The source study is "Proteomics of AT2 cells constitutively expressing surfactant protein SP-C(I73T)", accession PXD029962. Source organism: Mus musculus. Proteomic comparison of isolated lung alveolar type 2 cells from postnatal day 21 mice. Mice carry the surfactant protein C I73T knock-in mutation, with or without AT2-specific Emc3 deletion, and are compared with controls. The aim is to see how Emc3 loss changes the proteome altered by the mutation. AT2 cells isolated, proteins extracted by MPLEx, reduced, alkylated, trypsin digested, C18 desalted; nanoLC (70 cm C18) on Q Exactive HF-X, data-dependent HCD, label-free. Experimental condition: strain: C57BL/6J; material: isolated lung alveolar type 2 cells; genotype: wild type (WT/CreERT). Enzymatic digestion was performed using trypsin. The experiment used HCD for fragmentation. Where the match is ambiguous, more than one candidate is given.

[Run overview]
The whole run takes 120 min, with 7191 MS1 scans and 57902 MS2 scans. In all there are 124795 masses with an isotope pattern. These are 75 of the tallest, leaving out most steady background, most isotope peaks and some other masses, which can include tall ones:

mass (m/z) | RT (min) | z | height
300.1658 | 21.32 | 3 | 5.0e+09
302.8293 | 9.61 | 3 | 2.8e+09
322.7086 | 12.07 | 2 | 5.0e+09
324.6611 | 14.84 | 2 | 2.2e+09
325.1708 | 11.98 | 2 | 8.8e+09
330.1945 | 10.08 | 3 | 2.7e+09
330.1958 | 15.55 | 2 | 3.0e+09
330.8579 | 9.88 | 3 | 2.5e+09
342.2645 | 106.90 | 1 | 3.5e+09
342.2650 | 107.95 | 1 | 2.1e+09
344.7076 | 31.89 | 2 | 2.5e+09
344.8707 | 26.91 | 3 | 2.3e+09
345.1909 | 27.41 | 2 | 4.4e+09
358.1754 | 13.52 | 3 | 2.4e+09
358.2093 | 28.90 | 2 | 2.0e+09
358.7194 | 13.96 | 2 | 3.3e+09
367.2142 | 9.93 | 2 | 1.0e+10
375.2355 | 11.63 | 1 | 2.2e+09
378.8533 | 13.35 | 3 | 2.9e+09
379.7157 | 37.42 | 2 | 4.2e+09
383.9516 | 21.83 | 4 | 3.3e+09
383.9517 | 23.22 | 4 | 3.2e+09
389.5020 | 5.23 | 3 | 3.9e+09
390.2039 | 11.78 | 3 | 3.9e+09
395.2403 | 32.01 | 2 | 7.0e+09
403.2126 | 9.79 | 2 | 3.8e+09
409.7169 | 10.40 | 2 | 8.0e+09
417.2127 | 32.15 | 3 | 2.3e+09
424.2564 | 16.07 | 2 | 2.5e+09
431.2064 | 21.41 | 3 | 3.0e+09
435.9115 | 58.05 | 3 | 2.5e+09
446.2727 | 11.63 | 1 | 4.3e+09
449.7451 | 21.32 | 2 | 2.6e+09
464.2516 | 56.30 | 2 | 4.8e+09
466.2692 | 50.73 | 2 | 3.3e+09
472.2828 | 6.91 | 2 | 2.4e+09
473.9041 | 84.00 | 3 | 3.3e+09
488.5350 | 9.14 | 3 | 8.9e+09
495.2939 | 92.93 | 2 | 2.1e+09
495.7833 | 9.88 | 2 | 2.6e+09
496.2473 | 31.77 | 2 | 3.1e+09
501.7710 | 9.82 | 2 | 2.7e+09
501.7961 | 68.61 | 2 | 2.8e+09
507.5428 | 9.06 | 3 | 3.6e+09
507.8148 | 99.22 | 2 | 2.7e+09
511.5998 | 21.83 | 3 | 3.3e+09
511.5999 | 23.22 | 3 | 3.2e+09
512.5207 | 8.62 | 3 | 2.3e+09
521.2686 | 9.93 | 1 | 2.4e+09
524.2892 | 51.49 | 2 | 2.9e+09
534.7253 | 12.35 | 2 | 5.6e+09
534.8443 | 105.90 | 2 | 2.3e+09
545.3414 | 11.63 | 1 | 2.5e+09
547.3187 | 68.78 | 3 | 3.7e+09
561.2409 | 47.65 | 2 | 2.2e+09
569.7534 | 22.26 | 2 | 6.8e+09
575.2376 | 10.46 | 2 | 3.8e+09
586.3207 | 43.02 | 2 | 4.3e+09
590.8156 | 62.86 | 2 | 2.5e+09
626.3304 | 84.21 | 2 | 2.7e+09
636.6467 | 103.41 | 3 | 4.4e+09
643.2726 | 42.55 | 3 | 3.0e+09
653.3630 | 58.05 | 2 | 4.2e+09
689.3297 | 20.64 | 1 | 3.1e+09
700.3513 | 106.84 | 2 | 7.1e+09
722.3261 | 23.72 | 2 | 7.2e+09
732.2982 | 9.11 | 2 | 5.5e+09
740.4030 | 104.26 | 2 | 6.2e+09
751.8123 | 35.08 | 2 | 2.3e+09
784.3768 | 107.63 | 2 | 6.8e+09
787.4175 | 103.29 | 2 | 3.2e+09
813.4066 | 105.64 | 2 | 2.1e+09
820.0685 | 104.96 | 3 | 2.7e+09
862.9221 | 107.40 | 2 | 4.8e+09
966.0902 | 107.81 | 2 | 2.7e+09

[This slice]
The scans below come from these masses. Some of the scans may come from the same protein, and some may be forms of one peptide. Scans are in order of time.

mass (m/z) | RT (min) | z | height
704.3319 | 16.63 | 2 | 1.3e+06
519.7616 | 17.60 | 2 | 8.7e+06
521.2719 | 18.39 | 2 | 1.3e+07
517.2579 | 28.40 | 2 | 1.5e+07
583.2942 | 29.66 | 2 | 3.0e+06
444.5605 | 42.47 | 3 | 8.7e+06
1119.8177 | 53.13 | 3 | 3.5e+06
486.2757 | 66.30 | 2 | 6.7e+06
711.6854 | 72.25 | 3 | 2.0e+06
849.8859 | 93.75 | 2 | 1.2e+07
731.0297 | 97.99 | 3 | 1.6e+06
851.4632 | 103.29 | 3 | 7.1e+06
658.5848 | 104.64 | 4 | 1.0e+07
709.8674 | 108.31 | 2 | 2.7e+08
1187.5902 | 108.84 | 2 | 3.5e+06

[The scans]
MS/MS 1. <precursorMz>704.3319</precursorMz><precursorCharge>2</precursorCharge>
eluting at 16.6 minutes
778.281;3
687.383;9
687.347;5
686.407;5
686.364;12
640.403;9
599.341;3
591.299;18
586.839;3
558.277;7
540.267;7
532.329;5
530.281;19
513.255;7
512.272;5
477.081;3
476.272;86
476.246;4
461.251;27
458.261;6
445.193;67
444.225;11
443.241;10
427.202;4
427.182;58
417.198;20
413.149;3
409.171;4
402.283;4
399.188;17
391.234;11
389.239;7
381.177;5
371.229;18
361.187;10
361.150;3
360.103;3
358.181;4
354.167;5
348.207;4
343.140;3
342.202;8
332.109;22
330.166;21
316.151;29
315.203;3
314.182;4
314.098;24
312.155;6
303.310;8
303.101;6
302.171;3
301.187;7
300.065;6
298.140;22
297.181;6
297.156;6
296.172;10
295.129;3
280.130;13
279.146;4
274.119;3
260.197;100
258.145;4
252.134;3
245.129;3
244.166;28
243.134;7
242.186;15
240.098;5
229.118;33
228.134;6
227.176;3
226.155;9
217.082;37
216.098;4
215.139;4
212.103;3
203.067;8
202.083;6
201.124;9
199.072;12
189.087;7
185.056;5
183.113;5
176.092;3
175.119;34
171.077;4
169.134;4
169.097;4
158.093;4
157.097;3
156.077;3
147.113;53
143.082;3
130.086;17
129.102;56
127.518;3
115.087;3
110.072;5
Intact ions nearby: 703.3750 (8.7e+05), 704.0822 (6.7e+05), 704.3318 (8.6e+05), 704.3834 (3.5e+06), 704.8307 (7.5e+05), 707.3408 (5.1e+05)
Peptide call: none found

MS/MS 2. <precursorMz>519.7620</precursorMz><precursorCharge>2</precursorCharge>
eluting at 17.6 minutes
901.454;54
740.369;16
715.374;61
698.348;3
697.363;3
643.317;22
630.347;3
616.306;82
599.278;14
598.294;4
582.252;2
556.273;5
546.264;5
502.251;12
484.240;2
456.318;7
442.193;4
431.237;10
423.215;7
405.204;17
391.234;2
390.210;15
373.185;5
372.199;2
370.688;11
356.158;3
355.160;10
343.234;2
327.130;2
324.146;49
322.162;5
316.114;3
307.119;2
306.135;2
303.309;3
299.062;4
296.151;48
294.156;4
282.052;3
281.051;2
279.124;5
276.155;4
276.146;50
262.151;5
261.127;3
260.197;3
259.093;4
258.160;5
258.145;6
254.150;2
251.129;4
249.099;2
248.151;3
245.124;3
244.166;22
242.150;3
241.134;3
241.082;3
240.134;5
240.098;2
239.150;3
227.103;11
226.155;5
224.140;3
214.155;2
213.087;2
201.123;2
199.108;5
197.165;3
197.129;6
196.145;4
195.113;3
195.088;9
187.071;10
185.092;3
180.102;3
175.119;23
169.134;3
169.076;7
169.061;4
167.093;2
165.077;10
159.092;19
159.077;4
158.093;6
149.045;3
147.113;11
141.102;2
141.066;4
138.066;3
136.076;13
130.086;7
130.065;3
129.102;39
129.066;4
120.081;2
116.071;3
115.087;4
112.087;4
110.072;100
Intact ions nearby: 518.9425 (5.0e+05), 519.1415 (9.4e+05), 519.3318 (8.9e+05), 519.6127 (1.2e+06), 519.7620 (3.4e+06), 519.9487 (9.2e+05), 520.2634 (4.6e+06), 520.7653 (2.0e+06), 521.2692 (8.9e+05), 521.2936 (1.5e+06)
Peptide call: HWVPEQSR (confident)
Identified fragments:
* 110.07 = imm H
* 112.09 = imm R-NH3
* 158.09 = y1-NH3
* 159.09 = imm W
* 169.13 = VP-CO internal
* 175.12 = y1
* 197.13 = VP internal
* 199.11 = PE-CO internal
* 227.10 = PE internal
* 245.12 = y2-NH3
* 262.15 = y2
* 296.15 = a2
* 306.14 = b2-H2O
* 324.15 = b2
* 355.16 = PEQ internal
* 372.20 = y3-H2O
* 373.19 = y3-NH3
* 390.21 = y3
* 405.20 = b3-H2O
* 423.22 = b3
* 442.19 = PEQS internal
* 502.25 = b4-H2O
* 598.29 = y5-H2O
* 599.28 = y5-NH3
* 616.31 = y5
* 697.36 = y6-H2O
* 698.35 = y6-NH3
* 715.37 = y6
* 901.45 = y7

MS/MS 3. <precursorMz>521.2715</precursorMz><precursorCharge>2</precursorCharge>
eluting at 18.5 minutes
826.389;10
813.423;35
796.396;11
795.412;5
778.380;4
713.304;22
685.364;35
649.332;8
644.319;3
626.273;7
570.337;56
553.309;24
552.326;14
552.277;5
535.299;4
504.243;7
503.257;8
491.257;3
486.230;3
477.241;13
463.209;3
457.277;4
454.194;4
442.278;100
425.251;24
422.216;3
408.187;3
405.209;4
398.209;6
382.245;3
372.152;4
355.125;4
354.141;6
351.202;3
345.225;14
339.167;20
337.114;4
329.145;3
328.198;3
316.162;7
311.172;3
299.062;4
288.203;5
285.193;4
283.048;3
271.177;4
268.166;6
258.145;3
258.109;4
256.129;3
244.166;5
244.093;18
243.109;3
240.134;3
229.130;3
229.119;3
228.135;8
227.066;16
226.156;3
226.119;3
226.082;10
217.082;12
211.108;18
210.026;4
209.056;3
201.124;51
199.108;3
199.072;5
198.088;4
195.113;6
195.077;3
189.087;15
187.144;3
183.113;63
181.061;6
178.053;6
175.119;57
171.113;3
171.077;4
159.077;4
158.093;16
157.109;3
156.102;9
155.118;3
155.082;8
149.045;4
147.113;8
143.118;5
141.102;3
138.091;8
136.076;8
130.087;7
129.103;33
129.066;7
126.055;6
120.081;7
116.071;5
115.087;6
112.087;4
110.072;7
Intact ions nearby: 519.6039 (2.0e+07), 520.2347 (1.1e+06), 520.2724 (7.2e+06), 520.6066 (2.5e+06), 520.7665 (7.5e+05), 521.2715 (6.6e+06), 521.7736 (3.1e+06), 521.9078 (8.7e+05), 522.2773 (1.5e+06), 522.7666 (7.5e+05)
Peptide call: EVQDQPGLR (confident)
Identified fragments:
* 112.09 = imm R-NH3
* 143.12 = GL-CO internal
* 155.08 = PG internal
* 157.11 = y1-H2O
* 158.09 = y1-NH3
* 171.11 = GL internal
* 175.12 = y1
* 201.12 = a2
* 211.11 = b2-H2O
* 226.12 = QP internal
* 228.14 = VQ internal
* 229.12 = b2
* 244.09 = QD internal
* 268.17 = PGL internal
* 271.18 = y2-NH3
* 288.20 = y2
* 328.20 = y3-NH3
* 339.17 = b3-H2O
* 345.23 = y3
* 372.15 = QDQ internal
* 398.21 = y7-H2O^2
* 425.25 = y4-NH3
* 442.28 = y4
* 454.19 = b4-H2O
* 553.31 = y5-NH3
* 570.34 = y5
* 685.36 = y6
* 795.41 = y7-H2O
* 796.40 = y7-NH3
* 813.42 = y7

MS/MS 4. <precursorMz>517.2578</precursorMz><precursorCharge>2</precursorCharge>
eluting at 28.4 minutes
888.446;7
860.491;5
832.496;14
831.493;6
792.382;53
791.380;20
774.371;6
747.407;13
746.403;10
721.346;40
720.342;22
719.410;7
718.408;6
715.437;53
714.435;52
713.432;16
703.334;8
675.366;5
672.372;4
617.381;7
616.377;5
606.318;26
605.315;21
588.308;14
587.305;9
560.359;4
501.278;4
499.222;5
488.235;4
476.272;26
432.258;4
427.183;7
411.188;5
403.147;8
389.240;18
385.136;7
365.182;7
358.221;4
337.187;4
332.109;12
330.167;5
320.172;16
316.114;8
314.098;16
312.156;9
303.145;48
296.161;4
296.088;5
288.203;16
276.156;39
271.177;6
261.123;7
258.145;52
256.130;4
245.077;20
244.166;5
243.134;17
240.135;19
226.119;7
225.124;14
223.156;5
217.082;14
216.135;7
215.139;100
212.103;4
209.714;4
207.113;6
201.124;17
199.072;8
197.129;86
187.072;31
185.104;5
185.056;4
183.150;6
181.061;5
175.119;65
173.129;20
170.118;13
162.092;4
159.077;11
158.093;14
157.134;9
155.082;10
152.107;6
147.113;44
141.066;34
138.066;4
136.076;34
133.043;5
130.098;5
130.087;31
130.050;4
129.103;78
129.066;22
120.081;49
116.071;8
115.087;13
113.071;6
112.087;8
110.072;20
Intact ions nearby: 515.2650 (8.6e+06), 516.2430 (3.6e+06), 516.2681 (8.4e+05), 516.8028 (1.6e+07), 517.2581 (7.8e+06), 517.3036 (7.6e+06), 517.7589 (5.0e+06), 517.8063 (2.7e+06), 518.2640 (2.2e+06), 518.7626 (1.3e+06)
Peptide call: ELADESLEK (confident)
Identified fragments:
* 129.10 = y1-H2O
* 130.09 = y1-NH3
* 147.11 = y1
* 215.14 = a2
* 225.12 = b2-H2O
* 243.13 = b2
* 258.15 = y2-H2O
* 276.16 = y2
* 296.16 = b3-H2O
* 312.16 = ESL-H2O internal
* 314.10 = DES-H2O internal
* 316.11 = ADE internal
* 330.17 = ESL internal
* 332.11 = DES internal
* 389.24 = y3
* 403.15 = ADES internal
* 411.19 = b4-H2O
* 476.27 = y4
* 587.31 = y5-H2O
* 605.32 = y5
* 720.34 = y6
* 791.38 = y7

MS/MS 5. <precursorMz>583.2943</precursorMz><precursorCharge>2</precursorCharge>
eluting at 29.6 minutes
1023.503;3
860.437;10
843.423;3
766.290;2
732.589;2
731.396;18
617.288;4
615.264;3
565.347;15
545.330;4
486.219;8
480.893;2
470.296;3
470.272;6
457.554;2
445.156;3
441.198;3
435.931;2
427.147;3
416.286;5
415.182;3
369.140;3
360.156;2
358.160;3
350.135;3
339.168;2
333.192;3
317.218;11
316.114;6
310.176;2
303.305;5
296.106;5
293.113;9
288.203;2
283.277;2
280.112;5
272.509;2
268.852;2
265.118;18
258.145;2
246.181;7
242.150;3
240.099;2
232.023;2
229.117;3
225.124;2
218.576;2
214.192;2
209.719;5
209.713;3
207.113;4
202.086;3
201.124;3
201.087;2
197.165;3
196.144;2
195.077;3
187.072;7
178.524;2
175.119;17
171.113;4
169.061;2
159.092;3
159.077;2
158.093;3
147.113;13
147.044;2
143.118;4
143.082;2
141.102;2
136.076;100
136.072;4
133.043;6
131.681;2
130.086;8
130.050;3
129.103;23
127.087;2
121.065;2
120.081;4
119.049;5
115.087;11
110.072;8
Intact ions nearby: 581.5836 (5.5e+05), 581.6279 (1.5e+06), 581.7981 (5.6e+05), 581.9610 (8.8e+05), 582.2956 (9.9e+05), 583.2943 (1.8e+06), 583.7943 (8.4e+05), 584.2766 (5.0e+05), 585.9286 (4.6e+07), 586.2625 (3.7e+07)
Peptide call: AAYEGEEVAVK (confident)
Identified fragments:
* 115.09 = a2
* 129.10 = y1-H2O
* 130.09 = y1-NH3
* 136.08 = imm Y
* 143.08 = b2
* 143.12 = VA-CO internal
* 147.11 = y1
* 159.08 = EG-CO internal
* 169.06 = EG-H2O internal
* 171.11 = VA internal
* 187.07 = EG internal
* 201.12 = EV-CO internal
* 229.12 = EV internal
* 246.18 = y2
* 265.12 = YE-CO internal
* 293.11 = YE internal
* 316.11 = EGE internal
* 317.22 = y3
* 350.14 = YEG internal
* 358.16 = EEV internal
* 415.18 = GEEV internal
* 416.29 = y4
* 445.16 = EGEE internal
* 545.33 = y5
* 731.40 = y7
* 860.44 = y8
* 1023.50 = y9

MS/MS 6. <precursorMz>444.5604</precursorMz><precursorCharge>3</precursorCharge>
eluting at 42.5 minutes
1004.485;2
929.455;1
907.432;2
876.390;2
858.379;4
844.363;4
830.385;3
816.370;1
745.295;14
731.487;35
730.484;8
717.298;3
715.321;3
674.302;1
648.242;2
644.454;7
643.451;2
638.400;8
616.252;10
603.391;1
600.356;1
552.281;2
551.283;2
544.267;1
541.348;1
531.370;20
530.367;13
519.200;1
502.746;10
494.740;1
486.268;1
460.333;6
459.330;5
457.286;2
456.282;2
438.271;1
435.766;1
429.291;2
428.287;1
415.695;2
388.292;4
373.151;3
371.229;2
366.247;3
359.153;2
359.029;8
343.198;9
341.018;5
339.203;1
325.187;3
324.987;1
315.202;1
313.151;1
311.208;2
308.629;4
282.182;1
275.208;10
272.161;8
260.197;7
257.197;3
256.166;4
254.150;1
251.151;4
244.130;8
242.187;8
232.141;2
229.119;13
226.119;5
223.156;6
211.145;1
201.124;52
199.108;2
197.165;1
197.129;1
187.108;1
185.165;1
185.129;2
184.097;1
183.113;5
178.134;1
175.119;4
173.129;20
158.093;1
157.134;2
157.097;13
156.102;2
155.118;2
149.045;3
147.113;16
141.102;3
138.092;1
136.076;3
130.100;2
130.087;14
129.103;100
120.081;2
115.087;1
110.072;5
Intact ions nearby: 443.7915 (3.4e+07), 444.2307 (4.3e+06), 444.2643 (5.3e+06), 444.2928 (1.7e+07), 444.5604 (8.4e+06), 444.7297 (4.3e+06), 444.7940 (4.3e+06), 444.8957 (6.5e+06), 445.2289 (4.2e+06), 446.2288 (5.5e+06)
Peptide call: DLVPSRC[Carbamidomethyl]DELK (confident)
Identified fragments:
* 129.10 = y1-H2O
* 130.09 = y1-NH3
* 147.11 = y1
* 201.12 = a2
* 229.12 = b2
* 242.19 = y2-H2O
* 260.20 = y2
* 371.23 = y3-H2O
* 502.75 = y8^2
* 519.20 = SRC[Carbamidomethyl]D internal
* 552.28 = y9^2
* 616.25 = PSRC[Carbamidomethyl]D internal
* 745.30 = PSRC[Carbamidomethyl]DE internal
* 907.43 = y7
* 1004.49 = y8

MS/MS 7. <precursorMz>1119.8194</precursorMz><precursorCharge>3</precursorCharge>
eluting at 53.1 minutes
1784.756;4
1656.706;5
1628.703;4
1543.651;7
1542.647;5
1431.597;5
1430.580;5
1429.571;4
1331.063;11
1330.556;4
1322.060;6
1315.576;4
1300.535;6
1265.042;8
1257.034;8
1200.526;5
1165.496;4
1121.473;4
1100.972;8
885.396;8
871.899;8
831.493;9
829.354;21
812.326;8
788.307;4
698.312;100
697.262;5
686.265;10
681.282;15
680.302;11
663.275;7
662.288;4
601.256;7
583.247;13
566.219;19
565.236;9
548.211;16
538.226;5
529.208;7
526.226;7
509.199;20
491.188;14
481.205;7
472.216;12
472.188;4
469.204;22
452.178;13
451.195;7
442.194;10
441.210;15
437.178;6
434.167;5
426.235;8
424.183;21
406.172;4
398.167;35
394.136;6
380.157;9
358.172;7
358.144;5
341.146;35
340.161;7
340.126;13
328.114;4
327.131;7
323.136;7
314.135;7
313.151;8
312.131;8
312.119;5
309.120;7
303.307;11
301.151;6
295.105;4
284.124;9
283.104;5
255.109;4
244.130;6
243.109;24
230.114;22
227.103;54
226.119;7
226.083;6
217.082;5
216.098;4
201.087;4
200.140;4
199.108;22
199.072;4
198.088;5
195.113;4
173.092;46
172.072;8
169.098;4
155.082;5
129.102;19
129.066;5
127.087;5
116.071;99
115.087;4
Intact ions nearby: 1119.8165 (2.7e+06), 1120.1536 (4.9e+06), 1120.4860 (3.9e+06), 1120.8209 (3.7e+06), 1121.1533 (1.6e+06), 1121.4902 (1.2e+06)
Peptide call: KAPESQEDEEERAELNQSEEAEMPENGAGGP (fairly confident)
Identified fragments:
* 116.07 = y1
* 155.08 = y2-H2O
* 173.09 = y2
* 200.14 = b2
* 230.11 = y3
* 243.11 = NGA internal
* 301.15 = y4
* 314.14 = PES internal
* 323.14 = PEN-H2O internal
* 341.15 = PEN internal
* 358.14 = EMP internal
* 358.17 = y5
* 398.17 = PENG internal
* 426.24 = b4
* 442.19 = PESQ internal
* 469.20 = PENGA internal
* 472.19 = MPEN internal
* 472.22 = y6
* 526.23 = PENGAG internal
* 583.25 = y7-H2O
* 601.26 = y7
* 680.30 = y8-H2O
* 681.28 = y8-NH3
* 686.27 = PESQED internal
* 698.31 = y8
* 812.33 = y9-NH3
* 829.35 = y9
* 885.40 = b8
* 1200.53 = b21^2
* 1265.04 = b22^2
* 1322.06 = b23-NH3^2
* 1628.70 = b14

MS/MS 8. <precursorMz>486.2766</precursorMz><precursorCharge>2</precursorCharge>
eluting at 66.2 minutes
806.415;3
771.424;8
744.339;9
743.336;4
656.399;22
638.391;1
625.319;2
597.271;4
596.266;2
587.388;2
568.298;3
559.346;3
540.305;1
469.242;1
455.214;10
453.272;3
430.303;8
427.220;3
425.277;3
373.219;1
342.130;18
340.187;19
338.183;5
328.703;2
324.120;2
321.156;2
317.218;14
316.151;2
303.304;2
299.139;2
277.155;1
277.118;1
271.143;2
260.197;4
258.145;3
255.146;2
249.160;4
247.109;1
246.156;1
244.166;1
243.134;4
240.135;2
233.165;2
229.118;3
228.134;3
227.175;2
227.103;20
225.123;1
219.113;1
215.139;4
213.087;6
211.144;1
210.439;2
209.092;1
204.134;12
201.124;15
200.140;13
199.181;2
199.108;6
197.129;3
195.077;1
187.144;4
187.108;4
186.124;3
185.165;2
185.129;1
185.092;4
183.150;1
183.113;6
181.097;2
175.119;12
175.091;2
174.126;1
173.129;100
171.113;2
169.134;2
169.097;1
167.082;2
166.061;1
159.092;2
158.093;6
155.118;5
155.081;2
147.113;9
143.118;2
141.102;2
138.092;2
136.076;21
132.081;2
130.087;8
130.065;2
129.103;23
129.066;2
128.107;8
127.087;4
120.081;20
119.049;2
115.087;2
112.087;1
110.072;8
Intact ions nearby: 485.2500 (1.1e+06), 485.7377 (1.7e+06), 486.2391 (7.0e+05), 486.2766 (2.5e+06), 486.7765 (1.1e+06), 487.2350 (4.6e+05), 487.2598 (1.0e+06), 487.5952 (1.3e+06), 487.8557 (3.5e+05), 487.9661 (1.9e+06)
Peptide call: SIDPELLGK (confident)
Identified fragments:
* 129.10 = y1-H2O
* 130.09 = y1-NH3
* 147.11 = y1
* 173.13 = a2
* 183.11 = b2-H2O
* 186.12 = y2-H2O
* 187.11 = y2-NH3
* 201.12 = b2
* 204.13 = y2
* 316.15 = b3
* 317.22 = y3
* 324.12 = DPE-H2O internal
* 328.70 = y6^2
* 340.19 = PEL internal
* 342.13 = DPE internal
* 430.30 = y4
* 453.27 = PELL internal
* 455.21 = IDPE internal
* 559.35 = y5
* 638.39 = y6-H2O
* 656.40 = y6
* 771.42 = y7

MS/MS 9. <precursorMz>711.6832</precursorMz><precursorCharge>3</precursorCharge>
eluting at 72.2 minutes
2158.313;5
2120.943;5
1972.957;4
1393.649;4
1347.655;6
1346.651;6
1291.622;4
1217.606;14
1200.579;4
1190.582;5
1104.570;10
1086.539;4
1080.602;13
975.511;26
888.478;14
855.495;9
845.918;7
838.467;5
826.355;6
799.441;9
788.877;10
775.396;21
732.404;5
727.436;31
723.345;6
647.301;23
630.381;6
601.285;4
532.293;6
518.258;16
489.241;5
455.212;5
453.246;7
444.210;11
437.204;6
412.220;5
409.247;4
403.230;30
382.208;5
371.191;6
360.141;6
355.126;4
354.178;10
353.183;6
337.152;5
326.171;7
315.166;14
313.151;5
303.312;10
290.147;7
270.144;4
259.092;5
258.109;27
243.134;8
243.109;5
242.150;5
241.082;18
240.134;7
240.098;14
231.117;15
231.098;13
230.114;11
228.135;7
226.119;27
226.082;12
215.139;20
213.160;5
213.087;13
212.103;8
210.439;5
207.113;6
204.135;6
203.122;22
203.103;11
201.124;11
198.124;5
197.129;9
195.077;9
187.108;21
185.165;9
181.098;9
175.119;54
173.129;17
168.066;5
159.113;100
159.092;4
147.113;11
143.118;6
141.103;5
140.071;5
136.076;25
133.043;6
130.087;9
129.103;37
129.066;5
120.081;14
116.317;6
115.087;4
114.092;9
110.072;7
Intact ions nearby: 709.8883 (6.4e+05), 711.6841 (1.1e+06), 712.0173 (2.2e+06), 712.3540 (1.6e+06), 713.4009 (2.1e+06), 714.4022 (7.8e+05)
Peptide call: SVQELTEENQSLKEDLDR (confident)
Identified fragments:
* 159.11 = a2
* 175.12 = y1
* 187.11 = b2
* 290.15 = y2
* 315.17 = b3
* 353.18 = QEL-H2O internal
* 360.14 = TEE internal
* 371.19 = QEL internal
* 403.23 = y3
* 444.21 = b4
* 518.26 = y4
* 647.30 = y5
* 775.40 = y6
* 788.88 = y13^2
* 888.48 = y7
* 975.51 = y8
* 1086.54 = y9-NH3
* 1200.58 = y10-NH3
* 1217.61 = y10
* 1346.65 = y11
* 1347.66 = y11 M+1

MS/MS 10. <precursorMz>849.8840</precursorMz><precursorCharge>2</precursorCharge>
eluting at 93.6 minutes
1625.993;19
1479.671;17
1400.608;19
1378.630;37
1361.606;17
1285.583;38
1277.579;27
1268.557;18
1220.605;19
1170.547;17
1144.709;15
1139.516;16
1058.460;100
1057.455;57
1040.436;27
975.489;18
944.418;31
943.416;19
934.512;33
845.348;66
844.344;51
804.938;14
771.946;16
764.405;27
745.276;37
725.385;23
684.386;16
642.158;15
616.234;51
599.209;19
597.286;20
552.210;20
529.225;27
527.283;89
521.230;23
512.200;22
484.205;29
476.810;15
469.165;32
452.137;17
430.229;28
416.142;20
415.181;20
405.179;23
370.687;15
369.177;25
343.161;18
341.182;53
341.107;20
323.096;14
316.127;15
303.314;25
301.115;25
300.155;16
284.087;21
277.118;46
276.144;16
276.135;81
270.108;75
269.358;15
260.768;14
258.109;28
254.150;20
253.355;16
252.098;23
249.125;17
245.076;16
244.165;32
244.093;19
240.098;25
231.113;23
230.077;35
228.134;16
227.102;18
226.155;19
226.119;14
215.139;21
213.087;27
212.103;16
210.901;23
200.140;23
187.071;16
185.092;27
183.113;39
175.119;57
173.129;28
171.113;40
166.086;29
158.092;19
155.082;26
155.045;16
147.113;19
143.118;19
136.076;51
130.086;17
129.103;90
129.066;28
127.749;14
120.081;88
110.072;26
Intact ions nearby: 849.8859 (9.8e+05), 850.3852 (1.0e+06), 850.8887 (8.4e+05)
Peptide call: unidentified

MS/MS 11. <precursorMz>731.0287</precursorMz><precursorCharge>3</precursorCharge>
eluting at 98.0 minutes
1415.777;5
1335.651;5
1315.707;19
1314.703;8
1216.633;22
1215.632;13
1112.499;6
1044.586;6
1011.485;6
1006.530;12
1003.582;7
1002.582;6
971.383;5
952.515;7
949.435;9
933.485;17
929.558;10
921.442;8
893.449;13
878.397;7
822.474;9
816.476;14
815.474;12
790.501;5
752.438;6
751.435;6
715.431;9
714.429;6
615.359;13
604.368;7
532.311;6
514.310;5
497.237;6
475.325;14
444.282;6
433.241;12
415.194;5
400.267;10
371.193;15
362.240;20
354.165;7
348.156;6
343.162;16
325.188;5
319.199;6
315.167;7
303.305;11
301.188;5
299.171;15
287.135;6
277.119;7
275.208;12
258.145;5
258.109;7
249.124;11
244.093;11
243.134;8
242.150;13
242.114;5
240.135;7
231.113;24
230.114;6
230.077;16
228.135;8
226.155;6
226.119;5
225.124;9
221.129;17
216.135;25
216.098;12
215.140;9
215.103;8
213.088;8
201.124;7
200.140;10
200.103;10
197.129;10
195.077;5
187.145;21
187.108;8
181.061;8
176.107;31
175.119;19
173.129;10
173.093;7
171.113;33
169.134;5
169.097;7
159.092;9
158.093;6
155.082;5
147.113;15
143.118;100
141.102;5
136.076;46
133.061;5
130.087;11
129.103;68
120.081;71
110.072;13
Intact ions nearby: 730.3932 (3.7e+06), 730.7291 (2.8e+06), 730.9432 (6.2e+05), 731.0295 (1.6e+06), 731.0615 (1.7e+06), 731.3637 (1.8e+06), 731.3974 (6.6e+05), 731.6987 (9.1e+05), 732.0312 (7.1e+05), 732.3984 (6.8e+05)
Peptide call: GIVDQSQQAYQEAFEISKK with a sodium ion in place of a proton (+21.982 Da) (unlocalised) (leaning)
Identified fragments:
* 120.08 = imm F
* 129.10 = y1-H2O
* 130.09 = y1-NH3
* 136.08 = imm Y
* 143.12 = a2
* 147.11 = y1
* 171.11 = b2
* 275.21 = y2
* 348.16 = EAF internal
* 362.24 = y3
* 415.19 = SQQA internal
* 475.33 = y4
* 604.37 = y5
* 751.44 = y6
* 822.47 = y7
* 878.40 = b8
* 921.44 = a9
* 949.44 = b9
* 1112.50 = b10

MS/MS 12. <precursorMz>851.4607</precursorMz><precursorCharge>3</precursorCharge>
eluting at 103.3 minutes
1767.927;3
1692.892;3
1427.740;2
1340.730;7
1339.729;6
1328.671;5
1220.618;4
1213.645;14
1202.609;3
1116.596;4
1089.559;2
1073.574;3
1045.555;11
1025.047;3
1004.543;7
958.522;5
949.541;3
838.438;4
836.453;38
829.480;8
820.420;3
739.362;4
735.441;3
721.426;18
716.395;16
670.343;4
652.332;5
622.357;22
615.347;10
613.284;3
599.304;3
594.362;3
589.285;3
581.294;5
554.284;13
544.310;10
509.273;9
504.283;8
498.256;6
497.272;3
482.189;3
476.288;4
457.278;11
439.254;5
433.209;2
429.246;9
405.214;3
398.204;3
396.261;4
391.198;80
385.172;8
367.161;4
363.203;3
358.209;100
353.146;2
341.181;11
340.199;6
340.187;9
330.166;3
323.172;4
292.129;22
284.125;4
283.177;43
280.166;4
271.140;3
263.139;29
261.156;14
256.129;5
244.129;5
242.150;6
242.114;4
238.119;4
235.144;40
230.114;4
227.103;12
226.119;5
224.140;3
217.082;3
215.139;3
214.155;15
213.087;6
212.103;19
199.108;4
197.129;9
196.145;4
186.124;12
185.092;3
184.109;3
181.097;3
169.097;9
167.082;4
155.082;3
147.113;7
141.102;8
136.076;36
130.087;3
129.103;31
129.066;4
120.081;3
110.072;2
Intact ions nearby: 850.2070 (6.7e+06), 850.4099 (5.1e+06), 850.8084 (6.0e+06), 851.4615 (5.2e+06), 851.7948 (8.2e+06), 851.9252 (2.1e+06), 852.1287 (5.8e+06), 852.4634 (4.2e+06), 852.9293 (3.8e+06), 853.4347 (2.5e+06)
Peptide call: VYQIPGKPEIVDPASELTASVPNK (confident)
Identified fragments:
* 129.10 = y1-H2O
* 130.09 = y1-NH3
* 136.08 = imm Y
* 141.10 = PA-CO internal
* 147.11 = y1
* 155.08 = PG internal
* 169.10 = PA internal
* 184.11 = PN-CO internal
* 185.09 = DP-CO internal
* 186.12 = GK internal
* 197.13 = VP internal
* 199.11 = PE-CO internal
* 212.10 = PN internal
* 213.09 = DP internal
* 214.16 = QI-CO internal
* 215.14 = LT internal
* 217.08 = SE internal
* 227.10 = PE internal
* 235.14 = a2
* 238.12 = PAS-H2O internal
* 242.15 = QI internal
* 244.13 = y2-NH3
* 256.13 = PAS internal
* 261.16 = y2
* 263.14 = b2
* 283.18 = PGK internal
* 284.13 = DPA internal
* 292.13 = YQ internal
* 330.17 = SEL internal
* 340.19 = PEI internal
* 340.20 = y3-H2O
* 341.18 = y3-NH3
* 358.21 = y3
* 363.20 = a3
* 385.17 = PASE internal
* 391.20 = b3
* 396.26 = IPGK internal
* 398.20 = SVPN internal
* 405.21 = YQI internal
* 439.25 = PEIV internal
* 457.28 = y4
* 476.29 = a4
* 498.26 = PASEL internal
* 504.28 = b4
* 509.27 = PGKPE internal
* 544.31 = y5
* 554.28 = PEIVD internal
* 599.30 = PASELT internal
* 615.35 = y6
* 622.36 = PGKPEI internal
* 716.40 = y7
* 829.48 = y8
* 958.52 = y9
* 1025.05 = y20^2
* 1045.56 = y10
* 1116.60 = y11
* 1213.65 = y12
* 1328.67 = y13
* 1339.73 = b12
* 1340.73 = b12 M+1
* 1427.74 = y14

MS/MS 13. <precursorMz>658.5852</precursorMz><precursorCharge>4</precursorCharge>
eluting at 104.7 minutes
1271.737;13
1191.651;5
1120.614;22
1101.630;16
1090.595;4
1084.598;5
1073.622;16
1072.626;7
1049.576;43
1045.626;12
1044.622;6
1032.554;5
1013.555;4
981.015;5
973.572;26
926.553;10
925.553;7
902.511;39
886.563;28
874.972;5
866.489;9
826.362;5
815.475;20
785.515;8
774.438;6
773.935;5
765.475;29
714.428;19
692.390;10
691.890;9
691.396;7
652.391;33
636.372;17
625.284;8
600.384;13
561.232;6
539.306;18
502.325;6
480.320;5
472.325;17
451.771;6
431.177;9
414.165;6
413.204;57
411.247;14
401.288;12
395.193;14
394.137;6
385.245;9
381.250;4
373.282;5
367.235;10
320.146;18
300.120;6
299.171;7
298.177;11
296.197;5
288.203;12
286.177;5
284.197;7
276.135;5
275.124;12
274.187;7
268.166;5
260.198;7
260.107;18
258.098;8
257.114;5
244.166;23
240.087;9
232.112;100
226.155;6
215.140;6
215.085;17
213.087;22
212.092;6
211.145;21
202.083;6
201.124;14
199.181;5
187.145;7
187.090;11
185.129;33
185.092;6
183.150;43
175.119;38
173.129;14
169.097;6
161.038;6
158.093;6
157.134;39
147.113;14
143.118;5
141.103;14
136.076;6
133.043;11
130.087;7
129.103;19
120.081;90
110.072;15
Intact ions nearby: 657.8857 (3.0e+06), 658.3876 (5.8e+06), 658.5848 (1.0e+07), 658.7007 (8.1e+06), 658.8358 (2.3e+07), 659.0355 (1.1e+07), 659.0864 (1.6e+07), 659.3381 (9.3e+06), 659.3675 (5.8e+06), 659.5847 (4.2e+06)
Peptide call: C[Carbamidomethyl]VPLSDPDSNFQGLQAHLLQHVR (confident)
Identified fragments:
* 110.07 = imm H
* 120.08 = imm F
* 133.04 = a1
* 158.09 = y1-NH3
* 175.12 = y1
* 232.11 = a2
* 260.11 = b2
* 274.19 = y2
* 298.18 = PLS internal
* 299.17 = QGL internal
* 300.12 = SDP internal
* 411.25 = y3
* 413.20 = PLSD internal
* 414.17 = PDSN internal
* 451.77 = y7^2
* 539.31 = y4
* 561.23 = PDSNF internal
* 625.28 = PLSDPD internal
* 636.37 = y11^2
* 652.39 = y5
* 691.89 = y12-NH3^2
* 692.39 = y12-NH3^2 M+1
* 765.48 = y6
* 773.94 = y13^2
* 774.44 = y13^2 M+1
* 973.57 = y8
* 1084.60 = y9-NH3
* 1101.63 = y9
* 1271.74 = y11
Looks chimeric with: ALVTLGNNAAFSTNQAIIR (3+, m/z 658.70): b2 185.13, b3 284.20, y2 288.20, b4 385.25, y3 401.29, y4 472.33, y5 600.38, y6 714.43, y7 815.48, y8 902.51, y9 1049.58, y10 1120.61, y11 1191.65

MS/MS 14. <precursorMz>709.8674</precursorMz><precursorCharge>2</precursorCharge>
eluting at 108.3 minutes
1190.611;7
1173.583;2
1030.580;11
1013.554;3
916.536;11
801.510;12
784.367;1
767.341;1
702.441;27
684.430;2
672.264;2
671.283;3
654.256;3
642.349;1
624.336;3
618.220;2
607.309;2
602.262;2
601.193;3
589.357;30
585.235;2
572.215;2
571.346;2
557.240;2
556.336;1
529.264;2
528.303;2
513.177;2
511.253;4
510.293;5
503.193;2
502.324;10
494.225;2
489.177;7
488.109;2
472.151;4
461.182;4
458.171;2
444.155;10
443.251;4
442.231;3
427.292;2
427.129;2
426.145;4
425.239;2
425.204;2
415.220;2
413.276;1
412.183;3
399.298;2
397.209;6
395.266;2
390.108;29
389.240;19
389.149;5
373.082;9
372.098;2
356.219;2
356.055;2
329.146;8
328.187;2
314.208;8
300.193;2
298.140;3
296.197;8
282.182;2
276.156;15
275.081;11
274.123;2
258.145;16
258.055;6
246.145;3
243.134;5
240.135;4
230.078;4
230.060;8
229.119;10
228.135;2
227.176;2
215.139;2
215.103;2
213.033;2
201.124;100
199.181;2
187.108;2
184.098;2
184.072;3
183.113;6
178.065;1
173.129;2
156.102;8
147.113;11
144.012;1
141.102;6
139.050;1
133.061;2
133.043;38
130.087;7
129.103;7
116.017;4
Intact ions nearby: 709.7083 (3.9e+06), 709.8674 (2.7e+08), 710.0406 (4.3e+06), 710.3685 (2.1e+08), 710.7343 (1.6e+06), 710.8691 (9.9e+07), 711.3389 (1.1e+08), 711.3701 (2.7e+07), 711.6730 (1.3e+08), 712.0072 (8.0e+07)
Peptide call: DIC[Carbamidomethyl]NDVLSLLEK (confident)
Identified fragments:
* 129.10 = y1-H2O
* 130.09 = y1-NH3
* 133.04 = imm C(cam)
* 147.11 = y1
* 187.11 = DV-CO internal
* 199.18 = LL-CO internal
* 201.12 = a2
* 215.10 = DV internal
* 215.14 = LE-CO internal
* 227.18 = LL internal
* 229.12 = b2
* 230.08 = ND internal
* 243.13 = LE internal
* 258.15 = y2-H2O
* 274.12 = IC[Carbamidomethyl] internal
* 275.08 = C[Carbamidomethyl]N internal
* 276.16 = y2
* 282.18 = VLS-H2O internal
* 296.20 = LSL-H2O internal
* 300.19 = VLS internal
* 314.21 = LSL internal
* 328.19 = DVL internal
* 329.15 = NDV internal
* 356.22 = LLE internal
* 389.15 = b3
* 389.24 = y3
* 390.11 = C[Carbamidomethyl]ND internal
* 413.28 = VLSL internal
* 415.22 = DVLS internal
* 427.29 = LSLL internal
* 442.23 = NDVL internal
* 443.25 = SLLE internal
* 489.18 = C[Carbamidomethyl]NDV internal
* 502.32 = y4
* 503.19 = b4
* 571.35 = y5-H2O
* 589.36 = y5
* 601.19 = b5-NH3
* 618.22 = b5
* 684.43 = y6-H2O
* 702.44 = y6
* 801.51 = y7
* 916.54 = y8
* 1013.55 = y9-NH3
* 1030.58 = y9
* 1173.58 = y10-NH3
* 1190.61 = y10

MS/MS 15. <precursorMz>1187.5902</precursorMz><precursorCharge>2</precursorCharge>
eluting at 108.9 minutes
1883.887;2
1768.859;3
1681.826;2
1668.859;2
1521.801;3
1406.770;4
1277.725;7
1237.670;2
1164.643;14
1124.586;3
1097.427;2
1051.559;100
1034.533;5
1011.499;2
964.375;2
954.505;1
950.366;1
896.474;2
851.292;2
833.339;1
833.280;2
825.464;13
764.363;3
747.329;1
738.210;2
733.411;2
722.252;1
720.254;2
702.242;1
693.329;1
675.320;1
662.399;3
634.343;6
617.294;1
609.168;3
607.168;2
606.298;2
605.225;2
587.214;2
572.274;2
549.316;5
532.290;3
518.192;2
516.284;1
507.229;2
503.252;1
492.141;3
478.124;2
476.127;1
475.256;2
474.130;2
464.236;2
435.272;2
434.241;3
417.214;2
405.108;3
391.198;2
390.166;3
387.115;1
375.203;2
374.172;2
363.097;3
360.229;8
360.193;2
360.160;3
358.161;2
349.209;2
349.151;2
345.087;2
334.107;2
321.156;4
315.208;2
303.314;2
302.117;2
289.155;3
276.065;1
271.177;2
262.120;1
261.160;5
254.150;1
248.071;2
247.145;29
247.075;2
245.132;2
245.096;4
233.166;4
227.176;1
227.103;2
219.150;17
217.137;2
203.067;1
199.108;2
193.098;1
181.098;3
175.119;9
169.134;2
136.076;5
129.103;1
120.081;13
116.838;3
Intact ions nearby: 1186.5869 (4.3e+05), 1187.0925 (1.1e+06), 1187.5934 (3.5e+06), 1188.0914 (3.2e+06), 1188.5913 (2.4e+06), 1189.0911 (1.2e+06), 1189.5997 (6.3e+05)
Peptide call: VFIMDSC[Carbamidomethyl]DELIPEYLNFIR (fairly confident)
Identified fragments:
* 120.08 = imm F
* 136.08 = imm Y
* 175.12 = y1
* 199.11 = PE-CO internal
* 203.07 = DS internal
* 217.14 = IM-CO internal
* 219.15 = a2
* 227.10 = PE internal
* 227.18 = LI internal
* 233.17 = FI-CO internal
* 245.13 = IM internal
* 247.08 = MD internal
* 247.15 = b2
* 248.07 = SC[Carbamidomethyl] internal
* 261.16 = FI internal
* 262.12 = NF internal
* 271.18 = y2-NH3
* 276.07 = C[Carbamidomethyl]D internal
* 334.11 = MDS internal
* 345.09 = DSC[Carbamidomethyl]-H2O internal
* 358.16 = DEL internal
* 360.16 = IMD internal
* 360.23 = b3
* 363.10 = DSC[Carbamidomethyl] internal
* 375.20 = LNF internal
* 390.17 = PEY internal
* 391.20 = YLN internal
* 405.11 = C[Carbamidomethyl]DE internal
* 435.27 = y3
* 478.12 = DSC[Carbamidomethyl]D internal
* 492.14 = SC[Carbamidomethyl]DE internal
* 503.25 = IPEY internal
* 507.23 = FIMD internal
* 518.19 = C[Carbamidomethyl]DEL internal
* 532.29 = y4-NH3
* 549.32 = y4
* 606.30 = b5
* 617.29 = PEYLN internal
* 662.40 = y5
* 675.32 = b6-H2O
* 693.33 = b6
* 764.36 = PEYLNF internal
* 825.46 = y6
* 954.51 = y7
* 1034.53 = y8-NH3
* 1051.56 = y8
* 1097.43 = b9
* 1164.64 = y9
* 1277.73 = y10
* 1406.77 = y11
* 1521.80 = y12
* 1681.83 = y13
* 1768.86 = y14
* 1883.89 = y15

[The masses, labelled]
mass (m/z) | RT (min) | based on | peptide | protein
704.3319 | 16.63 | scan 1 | unknown | -
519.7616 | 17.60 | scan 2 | HWVPEQSR | H6pd
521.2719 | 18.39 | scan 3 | EVQDQPGLR | H6pd
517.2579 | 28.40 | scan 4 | ELADESLEK | Acss2
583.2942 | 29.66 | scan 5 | AAYEGEEVAVK | Lrrk2
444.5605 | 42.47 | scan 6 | DLVPSRC[Carbamidomethyl]DELK | H6pd
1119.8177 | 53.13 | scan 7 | KAPESQEDEEERAELNQSEEAEMPENGAGGP | Ager
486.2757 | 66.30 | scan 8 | SIDPELLGK | Gns
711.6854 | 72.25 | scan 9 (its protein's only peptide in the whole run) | SVQELTEENQSLKEDLDR | Iqce (rests on one peptide)
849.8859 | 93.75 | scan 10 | unknown | -
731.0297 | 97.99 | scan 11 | GIVDQSQQAYQEAFEISKK, carrying a sodium ion in place of a proton (+21.982 Da) at an undetermined site (uncertain) | Ywhaz, if the peptide is right
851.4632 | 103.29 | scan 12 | VYQIPGKPEIVDPASELTASVPNK | Ager
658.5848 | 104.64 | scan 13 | C[Carbamidomethyl]VPLSDPDSNFQGLQAHLLQHVR | H6pd
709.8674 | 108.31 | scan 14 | DIC[Carbamidomethyl]NDVLSLLEK | Ywhaz
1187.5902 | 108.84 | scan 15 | VFIMDSC[Carbamidomethyl]DELIPEYLNFIR | Hsp90ab1

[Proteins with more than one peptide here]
- Scans 2, 3, 6 and 13: 4 peptides of GDH/6PGL endoplasmic bifunctional protein (H6pd, Q8CFX1). These scans cover residues 86-96, 382-389, 427-435 and 621-643 of its 789 residues.
- Scans 7 and 12: 2 peptides of Advanced glycosylation end product-specific receptor (Ager, Q62151). These scans cover residues 116-139 and 372-402 of its 402 residues.